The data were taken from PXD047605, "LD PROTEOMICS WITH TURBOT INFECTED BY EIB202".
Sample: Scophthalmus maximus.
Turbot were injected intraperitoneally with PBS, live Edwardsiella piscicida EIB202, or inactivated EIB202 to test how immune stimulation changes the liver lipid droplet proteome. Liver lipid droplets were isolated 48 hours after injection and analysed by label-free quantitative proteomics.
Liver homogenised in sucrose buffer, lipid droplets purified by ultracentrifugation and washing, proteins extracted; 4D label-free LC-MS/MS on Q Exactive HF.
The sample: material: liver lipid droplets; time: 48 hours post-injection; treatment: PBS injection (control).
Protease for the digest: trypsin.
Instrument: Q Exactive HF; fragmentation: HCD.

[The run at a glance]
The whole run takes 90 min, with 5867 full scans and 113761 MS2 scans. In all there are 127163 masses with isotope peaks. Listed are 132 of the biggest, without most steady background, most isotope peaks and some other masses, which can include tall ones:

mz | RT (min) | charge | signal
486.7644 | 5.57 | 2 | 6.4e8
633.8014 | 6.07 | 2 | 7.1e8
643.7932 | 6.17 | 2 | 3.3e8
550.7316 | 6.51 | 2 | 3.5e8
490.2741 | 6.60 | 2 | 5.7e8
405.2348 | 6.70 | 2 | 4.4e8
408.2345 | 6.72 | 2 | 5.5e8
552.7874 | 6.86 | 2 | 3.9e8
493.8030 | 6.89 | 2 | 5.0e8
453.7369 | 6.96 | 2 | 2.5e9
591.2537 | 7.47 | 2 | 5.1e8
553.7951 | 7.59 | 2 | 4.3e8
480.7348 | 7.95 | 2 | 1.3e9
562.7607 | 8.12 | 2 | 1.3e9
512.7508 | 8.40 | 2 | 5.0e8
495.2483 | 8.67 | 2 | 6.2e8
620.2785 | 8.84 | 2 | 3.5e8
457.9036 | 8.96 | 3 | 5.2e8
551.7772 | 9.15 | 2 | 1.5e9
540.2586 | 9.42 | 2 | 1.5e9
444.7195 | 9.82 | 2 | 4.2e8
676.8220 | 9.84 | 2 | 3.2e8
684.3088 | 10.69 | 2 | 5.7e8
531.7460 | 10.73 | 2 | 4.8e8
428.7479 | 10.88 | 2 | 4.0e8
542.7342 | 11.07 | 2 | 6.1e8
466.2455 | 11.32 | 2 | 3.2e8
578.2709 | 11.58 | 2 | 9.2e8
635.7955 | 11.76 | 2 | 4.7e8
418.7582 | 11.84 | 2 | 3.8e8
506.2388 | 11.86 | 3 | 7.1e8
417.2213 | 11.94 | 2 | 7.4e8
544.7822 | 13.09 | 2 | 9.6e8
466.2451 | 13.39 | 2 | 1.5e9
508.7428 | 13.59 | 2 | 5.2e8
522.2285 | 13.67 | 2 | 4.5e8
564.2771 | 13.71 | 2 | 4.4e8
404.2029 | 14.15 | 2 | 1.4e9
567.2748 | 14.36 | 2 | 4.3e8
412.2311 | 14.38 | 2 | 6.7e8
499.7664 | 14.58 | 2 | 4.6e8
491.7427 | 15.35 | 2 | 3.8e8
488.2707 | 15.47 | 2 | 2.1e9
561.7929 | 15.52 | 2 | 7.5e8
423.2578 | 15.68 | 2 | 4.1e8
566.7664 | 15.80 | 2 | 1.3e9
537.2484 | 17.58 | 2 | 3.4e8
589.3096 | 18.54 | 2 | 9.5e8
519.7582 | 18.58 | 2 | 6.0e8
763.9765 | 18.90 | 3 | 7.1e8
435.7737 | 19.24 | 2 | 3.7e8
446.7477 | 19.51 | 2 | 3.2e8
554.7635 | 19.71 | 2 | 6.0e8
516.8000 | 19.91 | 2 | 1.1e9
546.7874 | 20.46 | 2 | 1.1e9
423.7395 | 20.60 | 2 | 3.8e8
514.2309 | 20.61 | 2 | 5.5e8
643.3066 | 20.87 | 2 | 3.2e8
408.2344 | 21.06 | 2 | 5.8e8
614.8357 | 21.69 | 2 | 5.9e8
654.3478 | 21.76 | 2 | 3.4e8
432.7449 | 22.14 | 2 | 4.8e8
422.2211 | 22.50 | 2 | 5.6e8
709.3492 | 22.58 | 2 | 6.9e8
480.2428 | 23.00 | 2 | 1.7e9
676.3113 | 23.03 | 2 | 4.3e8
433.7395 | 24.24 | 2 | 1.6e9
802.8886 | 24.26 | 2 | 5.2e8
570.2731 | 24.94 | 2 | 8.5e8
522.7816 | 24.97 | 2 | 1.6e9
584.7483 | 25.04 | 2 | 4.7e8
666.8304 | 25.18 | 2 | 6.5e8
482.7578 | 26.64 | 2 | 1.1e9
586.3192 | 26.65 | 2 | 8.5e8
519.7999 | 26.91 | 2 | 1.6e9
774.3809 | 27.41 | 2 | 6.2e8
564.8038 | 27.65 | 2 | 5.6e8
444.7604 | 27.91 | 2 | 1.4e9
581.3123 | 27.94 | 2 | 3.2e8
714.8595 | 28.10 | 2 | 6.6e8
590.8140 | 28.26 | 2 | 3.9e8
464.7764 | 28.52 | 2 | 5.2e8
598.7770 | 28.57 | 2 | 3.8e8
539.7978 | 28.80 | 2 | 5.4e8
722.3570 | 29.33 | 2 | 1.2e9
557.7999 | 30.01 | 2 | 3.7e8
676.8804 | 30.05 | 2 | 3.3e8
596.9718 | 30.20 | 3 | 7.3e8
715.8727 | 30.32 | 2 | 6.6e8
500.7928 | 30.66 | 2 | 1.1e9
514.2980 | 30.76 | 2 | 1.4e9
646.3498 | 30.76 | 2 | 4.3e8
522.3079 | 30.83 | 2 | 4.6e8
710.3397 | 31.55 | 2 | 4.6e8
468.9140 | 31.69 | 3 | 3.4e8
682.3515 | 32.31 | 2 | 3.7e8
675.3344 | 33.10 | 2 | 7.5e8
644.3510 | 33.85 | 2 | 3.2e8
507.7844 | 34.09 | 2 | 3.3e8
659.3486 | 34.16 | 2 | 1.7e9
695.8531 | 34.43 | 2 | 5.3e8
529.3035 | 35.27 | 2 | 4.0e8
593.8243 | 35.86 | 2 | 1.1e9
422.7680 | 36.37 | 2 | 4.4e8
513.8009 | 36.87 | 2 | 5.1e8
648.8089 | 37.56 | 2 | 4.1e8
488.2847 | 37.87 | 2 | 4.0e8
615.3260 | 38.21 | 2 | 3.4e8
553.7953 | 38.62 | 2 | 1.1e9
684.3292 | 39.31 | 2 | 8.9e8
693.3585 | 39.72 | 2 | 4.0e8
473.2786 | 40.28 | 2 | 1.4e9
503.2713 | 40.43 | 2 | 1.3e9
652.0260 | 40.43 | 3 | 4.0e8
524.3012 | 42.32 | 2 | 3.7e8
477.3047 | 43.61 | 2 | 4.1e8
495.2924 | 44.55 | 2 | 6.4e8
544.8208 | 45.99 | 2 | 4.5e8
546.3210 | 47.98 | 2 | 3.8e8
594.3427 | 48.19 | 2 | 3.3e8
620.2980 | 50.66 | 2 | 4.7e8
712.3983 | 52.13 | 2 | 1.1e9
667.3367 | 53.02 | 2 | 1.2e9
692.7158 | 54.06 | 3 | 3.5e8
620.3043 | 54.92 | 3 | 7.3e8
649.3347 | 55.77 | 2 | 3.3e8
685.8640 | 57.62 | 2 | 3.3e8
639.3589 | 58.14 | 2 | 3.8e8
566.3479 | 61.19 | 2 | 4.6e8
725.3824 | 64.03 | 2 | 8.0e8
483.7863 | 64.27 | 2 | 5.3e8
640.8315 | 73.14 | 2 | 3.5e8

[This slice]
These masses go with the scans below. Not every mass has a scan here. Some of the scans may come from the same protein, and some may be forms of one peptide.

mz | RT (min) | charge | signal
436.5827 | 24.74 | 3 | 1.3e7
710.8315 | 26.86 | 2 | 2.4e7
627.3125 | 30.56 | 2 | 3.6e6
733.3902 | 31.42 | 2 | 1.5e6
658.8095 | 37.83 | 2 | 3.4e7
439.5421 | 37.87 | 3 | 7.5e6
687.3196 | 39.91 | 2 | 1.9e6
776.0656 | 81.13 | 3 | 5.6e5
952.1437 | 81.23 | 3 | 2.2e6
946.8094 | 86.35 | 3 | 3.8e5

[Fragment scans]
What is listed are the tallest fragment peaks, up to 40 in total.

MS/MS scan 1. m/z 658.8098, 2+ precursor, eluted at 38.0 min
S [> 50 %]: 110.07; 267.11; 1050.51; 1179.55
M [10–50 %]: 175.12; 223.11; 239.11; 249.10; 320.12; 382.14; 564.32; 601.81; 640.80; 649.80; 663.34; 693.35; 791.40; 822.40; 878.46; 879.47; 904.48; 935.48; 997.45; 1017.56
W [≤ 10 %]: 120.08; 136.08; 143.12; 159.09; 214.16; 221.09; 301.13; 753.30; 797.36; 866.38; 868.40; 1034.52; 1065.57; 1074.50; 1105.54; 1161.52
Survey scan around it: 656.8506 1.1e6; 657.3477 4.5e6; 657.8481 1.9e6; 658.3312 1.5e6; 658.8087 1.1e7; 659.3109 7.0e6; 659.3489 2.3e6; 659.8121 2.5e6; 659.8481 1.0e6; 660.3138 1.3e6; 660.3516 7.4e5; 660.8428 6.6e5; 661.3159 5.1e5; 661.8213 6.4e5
Fragment matches: imm H 110.07, y8 1050.51, y9 1179.55, b2 267.11, y7 935.48, y6 822.40, a2 239.11, y1 175.12, b3 382.14, precursor-H2O++ 649.80, b2-H2O 249.10, y5 693.35, y4 564.32, b7 866.38, b6 753.30, imm F 120.08
Call: HEDIEELFER - confident
Apparently also in the isolation window: WNLLQGQTTTR, charge 2, m/z 659.35; its peaks: b2 301.13, y6 663.34, y7 791.40, y8 904.48, y9 1017.56

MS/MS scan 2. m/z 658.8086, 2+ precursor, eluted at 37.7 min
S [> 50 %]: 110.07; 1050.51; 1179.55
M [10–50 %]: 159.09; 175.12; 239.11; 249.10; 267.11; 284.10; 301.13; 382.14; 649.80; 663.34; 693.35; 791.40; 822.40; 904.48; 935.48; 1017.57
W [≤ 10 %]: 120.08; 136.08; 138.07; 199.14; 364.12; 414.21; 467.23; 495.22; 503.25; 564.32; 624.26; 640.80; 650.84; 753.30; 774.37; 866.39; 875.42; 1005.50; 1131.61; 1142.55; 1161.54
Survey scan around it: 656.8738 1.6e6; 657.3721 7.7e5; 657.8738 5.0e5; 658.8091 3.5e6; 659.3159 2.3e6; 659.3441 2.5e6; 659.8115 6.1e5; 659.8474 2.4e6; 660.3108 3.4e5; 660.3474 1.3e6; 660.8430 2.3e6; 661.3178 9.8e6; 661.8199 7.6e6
The same precursor as scan 1 and at about the same time. The peaks in common include that scan's b7, y1, y4, y5, y6, y7, y8 and y9.
Fragment matches: imm H 110.07, y8 1050.51, y9 1179.55, b2 267.11, a2 239.11, y7 935.48, y6 822.40, y1 175.12, b3 382.14, b2-H2O 249.10, y5 693.35, precursor-H2O++ 649.80, y4 564.32, b4 495.22, imm F 120.08, b3-H2O 364.12, y9-H2O 1161.54, a4 467.23, b7 866.39
Call: HEDIEELFER - confident
Apparently also in the isolation window: WNLLQGQTTTR, charge 2, m/z 659.35; its peaks: b2 301.13, b3 414.21, y6 663.34, y7 791.40, y8 904.48, y9 1017.57, y10 1131.61

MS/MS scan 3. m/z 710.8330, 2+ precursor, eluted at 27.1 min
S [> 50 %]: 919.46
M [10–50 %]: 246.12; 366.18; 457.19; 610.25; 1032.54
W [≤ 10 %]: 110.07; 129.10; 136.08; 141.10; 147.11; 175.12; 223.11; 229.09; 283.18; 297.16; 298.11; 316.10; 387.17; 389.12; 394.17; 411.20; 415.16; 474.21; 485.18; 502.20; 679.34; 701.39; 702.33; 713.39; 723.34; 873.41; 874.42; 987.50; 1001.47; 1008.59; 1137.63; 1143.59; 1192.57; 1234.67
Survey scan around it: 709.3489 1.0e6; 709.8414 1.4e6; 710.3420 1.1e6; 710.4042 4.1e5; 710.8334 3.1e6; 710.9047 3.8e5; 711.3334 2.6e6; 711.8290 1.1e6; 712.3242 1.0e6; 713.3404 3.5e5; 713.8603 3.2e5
Fragment matches: y8 919.46, y9 1032.54, y5 610.25, y6 723.34, y1-H2O 129.10, b4 389.12, a5 474.21, b5-NH3 485.18, b3 229.09, y1 147.11, b5 502.20, y10 1192.57
Call: GGNC(cam)LPVIC(cam)DSTK - confident

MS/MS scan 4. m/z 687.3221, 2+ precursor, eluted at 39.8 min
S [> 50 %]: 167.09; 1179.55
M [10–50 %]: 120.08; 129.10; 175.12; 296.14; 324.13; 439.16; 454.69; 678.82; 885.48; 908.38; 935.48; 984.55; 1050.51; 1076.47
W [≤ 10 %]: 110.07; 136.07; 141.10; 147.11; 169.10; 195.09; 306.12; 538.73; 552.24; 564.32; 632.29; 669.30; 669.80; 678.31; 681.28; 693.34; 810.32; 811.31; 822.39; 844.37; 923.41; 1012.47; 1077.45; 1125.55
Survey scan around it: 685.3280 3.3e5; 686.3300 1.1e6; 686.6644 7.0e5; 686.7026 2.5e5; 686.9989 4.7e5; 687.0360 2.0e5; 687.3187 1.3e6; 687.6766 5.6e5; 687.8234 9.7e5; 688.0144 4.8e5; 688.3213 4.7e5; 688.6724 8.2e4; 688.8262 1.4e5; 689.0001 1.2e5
Fragment matches: a1 167.09, y9 1179.55, y8 1050.51, b2 324.13, y1 175.12, imm F 120.08, y7 935.48, a2 296.14, b3 439.16, imm H 110.07, y4 564.32, b7 923.41, b6 810.32, y6 822.39, y5 693.34, precursor-H2O++ 678.31, b5 681.28, b4 552.24, b2-H2O 306.12
Call: H(cam)EDIEELFER - possible / (cam)-HEDIEELFER - possible
The peaks do not settle the modification site.

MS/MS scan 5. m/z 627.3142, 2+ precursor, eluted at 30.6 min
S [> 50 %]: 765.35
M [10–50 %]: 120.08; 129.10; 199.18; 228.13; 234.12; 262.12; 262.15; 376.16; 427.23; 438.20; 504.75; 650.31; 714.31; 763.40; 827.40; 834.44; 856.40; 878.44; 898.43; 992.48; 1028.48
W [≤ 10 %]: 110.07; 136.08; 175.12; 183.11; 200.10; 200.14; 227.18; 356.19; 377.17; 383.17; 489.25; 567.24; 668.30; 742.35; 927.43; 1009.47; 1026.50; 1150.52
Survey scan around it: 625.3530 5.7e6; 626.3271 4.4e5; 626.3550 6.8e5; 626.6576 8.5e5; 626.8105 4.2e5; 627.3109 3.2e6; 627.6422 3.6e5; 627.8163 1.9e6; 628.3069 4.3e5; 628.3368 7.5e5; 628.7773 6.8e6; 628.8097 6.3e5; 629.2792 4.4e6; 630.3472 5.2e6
Fragment matches: y6 714.31, y8 898.43, y7 827.40, b3 228.13, imm F 120.08, y1-H2O 129.10, y8-CH4SO 834.44, y6-CH4SO 650.31, y4 438.20, y9-H2O++ 504.75, b5 427.23, y7-CH4SO 763.40, y5 567.24, y9 1026.50, b4 356.19, y9-NH3 1009.47, a3 200.14
Call: AGVQAIFESM(ox)GK - confident

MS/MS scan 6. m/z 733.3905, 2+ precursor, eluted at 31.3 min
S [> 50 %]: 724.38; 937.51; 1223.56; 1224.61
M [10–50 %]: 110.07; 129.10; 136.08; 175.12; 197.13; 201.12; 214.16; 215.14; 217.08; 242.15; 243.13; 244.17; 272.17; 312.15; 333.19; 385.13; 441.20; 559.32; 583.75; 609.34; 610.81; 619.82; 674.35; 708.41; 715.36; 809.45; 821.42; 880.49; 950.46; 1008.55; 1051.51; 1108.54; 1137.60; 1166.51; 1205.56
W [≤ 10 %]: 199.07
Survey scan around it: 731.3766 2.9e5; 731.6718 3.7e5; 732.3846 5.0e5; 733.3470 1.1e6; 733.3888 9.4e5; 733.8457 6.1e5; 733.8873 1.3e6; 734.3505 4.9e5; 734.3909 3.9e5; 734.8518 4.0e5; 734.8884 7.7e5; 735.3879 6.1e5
Fragment matches: precursor-H2O++ 724.38, y12 1224.61, y9 937.51, y10 1008.55, a2 214.16, int IT 215.14, y7 809.45, y5 609.34, b2 242.15, int IT-H2O 197.13, y11 1137.60, y8 880.49, y1 175.12, y6 708.41, int LS 201.12, y3 333.19, int SE 217.08, b3-NH3 312.15, imm Y 136.08, b4-NH3 441.20, int SE-H2O 199.07
Call: QLSEAGATVYITGR - confident

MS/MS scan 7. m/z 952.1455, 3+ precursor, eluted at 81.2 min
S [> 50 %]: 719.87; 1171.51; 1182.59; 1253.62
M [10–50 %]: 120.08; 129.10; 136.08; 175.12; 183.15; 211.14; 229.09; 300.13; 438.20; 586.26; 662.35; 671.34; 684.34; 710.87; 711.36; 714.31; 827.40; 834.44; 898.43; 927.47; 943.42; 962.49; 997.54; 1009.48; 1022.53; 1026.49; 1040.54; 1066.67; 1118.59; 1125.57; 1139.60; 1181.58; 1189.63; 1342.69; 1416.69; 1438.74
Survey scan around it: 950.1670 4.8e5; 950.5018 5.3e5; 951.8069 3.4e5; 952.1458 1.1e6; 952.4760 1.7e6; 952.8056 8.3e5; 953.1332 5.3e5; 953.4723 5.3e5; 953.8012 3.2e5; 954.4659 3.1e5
Relative to scan 5, this peptide measures about 1600.80 Da heavier. Recurring here: that scan's y4, y6, y7, y8 and y9.
Fragment matches: y11 1182.59, b13++ 719.87, b11 1253.62, imm Y 136.08, y6 714.31, b10 1139.60, y9 1026.49, imm F 120.08, y8 898.43, y13 1416.69, y7 827.40, b13-NH3++ 711.36, b5 586.26, b12++ 684.34, b13-H2O++ 710.87, b9 1040.54, y4 438.20, b8 927.47, y9-CH4SO 962.49, y12-CH4SO 1189.63, y11-CH4SO 1118.59, int NNA 300.13, b13 1438.74, b9-H2O 1022.53, int NN 229.09, y10 1125.57, y1-H2O 129.10, y9-NH3 1009.48, y8-CH4SO 834.44
Call: EQN(deam)GRLDILVNNAYAGVQAIFESM(ox)GK - probable

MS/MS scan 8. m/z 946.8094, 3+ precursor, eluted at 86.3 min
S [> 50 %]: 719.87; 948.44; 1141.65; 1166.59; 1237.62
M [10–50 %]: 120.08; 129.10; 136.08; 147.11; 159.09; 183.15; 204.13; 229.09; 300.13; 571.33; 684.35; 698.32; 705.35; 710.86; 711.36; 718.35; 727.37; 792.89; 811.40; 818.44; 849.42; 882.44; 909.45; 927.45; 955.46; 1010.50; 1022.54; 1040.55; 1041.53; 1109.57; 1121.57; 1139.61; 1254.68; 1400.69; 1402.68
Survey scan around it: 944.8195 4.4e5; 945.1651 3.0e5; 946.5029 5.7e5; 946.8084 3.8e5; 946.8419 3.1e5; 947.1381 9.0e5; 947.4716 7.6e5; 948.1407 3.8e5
Compared with scan 7, this peptide measures about 16.01 Da lighter. The peaks in common include that scan's b8, b9, b10, b12++ and b13++. Moved by the same mass: that scan's y7 to 811.40, y8 to 882.44, y9 to 1010.50, y10 to 1109.57, y11 to 1166.59.
Fragment matches: y11 1166.59, y12 1237.62, b13++ 719.87, y13 1400.69, y8 882.44, y9 1010.50, y6 698.32, imm Y 136.08, b10 1139.61, b12++ 684.35, imm F 120.08, b9 1040.55, b13-NH3++ 711.36, y7 811.40, y10 1109.57, b8 927.45, b13-H2O++ 710.86, int NNA 300.13, y1-H2O 129.10, b9-H2O 1022.54, y1 147.11, b14-NH3++ 792.89, b8-H2O 909.45, int NN 229.09, y2 204.13, y14-H2O++ 727.37
Call: EQN(deam)GRLDILVNNAYAGVQAIFESMGK - probable

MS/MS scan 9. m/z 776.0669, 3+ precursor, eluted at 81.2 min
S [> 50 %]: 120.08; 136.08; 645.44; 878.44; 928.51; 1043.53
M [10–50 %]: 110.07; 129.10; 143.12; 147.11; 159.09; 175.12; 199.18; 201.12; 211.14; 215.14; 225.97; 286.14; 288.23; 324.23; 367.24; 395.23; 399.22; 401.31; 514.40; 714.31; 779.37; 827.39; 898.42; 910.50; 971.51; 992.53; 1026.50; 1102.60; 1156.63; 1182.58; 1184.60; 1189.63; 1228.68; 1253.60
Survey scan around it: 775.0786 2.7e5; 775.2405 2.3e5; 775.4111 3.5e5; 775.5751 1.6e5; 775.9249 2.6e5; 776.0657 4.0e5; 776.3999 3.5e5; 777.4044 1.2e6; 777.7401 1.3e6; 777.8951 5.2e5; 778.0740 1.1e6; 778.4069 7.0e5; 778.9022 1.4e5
Against scan 5, the neutral mass is about 1072.57 Da heavier. Recurring here: scan 5's y6, y7, y8 and y9.
Fragment matches: imm F 120.08, imm Y 136.08, b8 910.50, y1-H2O 129.10, b3 399.22, a1 143.12, y1 147.11, y9 1026.50, y12 1253.60, y6 714.31, b2 286.14, y8 898.42, y12-CH4SO 1189.63, y7 827.39, b11-NH3 1184.60, y11 1182.58
Call: (cam)-LDILVNNAYAGVQAIFESM(ox)GK - possible / LD(cam)ILVNNAYAGVQAIFESM(ox)GK - unlikely
The peaks do not settle the modification site.

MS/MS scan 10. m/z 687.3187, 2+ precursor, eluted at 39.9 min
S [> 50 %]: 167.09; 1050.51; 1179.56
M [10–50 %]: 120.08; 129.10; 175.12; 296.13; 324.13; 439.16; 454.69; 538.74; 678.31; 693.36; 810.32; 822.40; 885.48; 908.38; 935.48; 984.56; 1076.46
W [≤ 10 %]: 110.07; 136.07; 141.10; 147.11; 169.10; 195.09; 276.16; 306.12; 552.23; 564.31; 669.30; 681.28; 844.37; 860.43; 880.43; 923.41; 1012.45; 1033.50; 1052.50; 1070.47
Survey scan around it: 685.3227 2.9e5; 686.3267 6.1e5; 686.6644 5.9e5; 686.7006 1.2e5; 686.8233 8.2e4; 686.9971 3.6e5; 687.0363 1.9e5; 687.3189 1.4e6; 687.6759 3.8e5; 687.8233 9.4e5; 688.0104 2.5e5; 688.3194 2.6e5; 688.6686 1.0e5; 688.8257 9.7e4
Relative to scan 1, this peptide measures about 57.02 Da heavier. Recurring here: that scan's y1, y4, y5, y6, y7, y8 and y9. Shifted by that mass: scan 1's b2 to 324.13, b3 to 439.16, b6 to 810.32, b7 to 923.41.
Fragment matches: a1 167.09, y9 1179.56, y8 1050.51, b2 324.13, y1 175.12, imm F 120.08, y7 935.48, b3 439.16, y6 822.40, a2 296.13, precursor-H2O++ 678.31, b6 810.32, y5 693.36, b7 923.41, imm H 110.07, y8-NH3 1033.50, y4 564.31, b4 552.23, b2-H2O 306.12, b8 1070.47, b5 681.28
Call: H(cam)EDIEELFER - possible / (cam)-HEDIEELFER - unlikely
The peaks do not settle the modification site.

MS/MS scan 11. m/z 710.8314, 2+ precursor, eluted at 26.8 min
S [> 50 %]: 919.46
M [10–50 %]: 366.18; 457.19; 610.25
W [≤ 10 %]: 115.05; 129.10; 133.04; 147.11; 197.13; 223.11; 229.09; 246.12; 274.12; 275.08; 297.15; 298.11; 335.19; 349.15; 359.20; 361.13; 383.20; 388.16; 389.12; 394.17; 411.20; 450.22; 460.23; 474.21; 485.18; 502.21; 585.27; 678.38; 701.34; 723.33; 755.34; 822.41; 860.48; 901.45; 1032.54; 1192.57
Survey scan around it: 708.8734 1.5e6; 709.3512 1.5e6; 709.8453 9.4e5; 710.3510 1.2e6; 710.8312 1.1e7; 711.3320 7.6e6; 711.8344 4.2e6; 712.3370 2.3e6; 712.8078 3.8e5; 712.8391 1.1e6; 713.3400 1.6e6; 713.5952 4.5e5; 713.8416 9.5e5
Same precursor as scan 3 and at about the same time. Recurring here: scan 3's b4, b5, y1, y5, y6, y8, y9 and y10.
Fragment matches: y8 919.46, y5 610.25, y9 1032.54, y6 723.33, b4 389.12, a5 474.21, b5-NH3 485.18, b5 502.21, b3 229.09, y7 822.41, y8++ 460.23, y8-H2O 901.45, y10 1192.57, int NC(cam) 275.08, y4 450.22, int PVIC(cam)D 585.27, y3 335.19, imm C(cam) 133.04, int C(cam)L 274.12, a4 361.13, int NC(cam)L 388.16, y1 147.11, int PV 197.13, b2 115.05, y1-H2O 129.10
Call: GGNC(cam)LPVIC(cam)DSTK - confident

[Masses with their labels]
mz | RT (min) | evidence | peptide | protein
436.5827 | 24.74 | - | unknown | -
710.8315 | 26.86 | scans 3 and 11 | GGNC(cam)LPVIC(cam)DSTK | dhrs1
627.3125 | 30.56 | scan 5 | AGVQAIFESM(ox)GK | dhrs1
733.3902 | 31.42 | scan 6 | QLSEAGATVYITGR | dhrs1
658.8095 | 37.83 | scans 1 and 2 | HEDIEELFER | dhrs1
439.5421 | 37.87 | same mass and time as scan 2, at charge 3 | HEDIEELFER | dhrs1
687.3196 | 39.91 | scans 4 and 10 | H(cam)EDIEELFER (site uncertain) | dhrs1
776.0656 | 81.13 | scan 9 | (cam)-LDILVNNAYAGVQAIFESM(ox)GK (uncertain) | dhrs1, if the peptide is right
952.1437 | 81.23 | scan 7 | EQN(deam)GRLDILVNNAYAGVQAIFESM(ox)GK | dhrs1
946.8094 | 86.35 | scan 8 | EQN(deam)GRLDILVNNAYAGVQAIFESMGK | dhrs1

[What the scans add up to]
- Scans 1, 2, 3, 4, 5, 6, 7, 8, 10 and 11: 5 peptides of Dehydrogenase/reductase (SDR family) member 1 (dhrs1, A0A8D3DKA7). These scans cover residues 34-47, 63-85 and 89-114 of its 320 residues. Scan 9 may belong here too.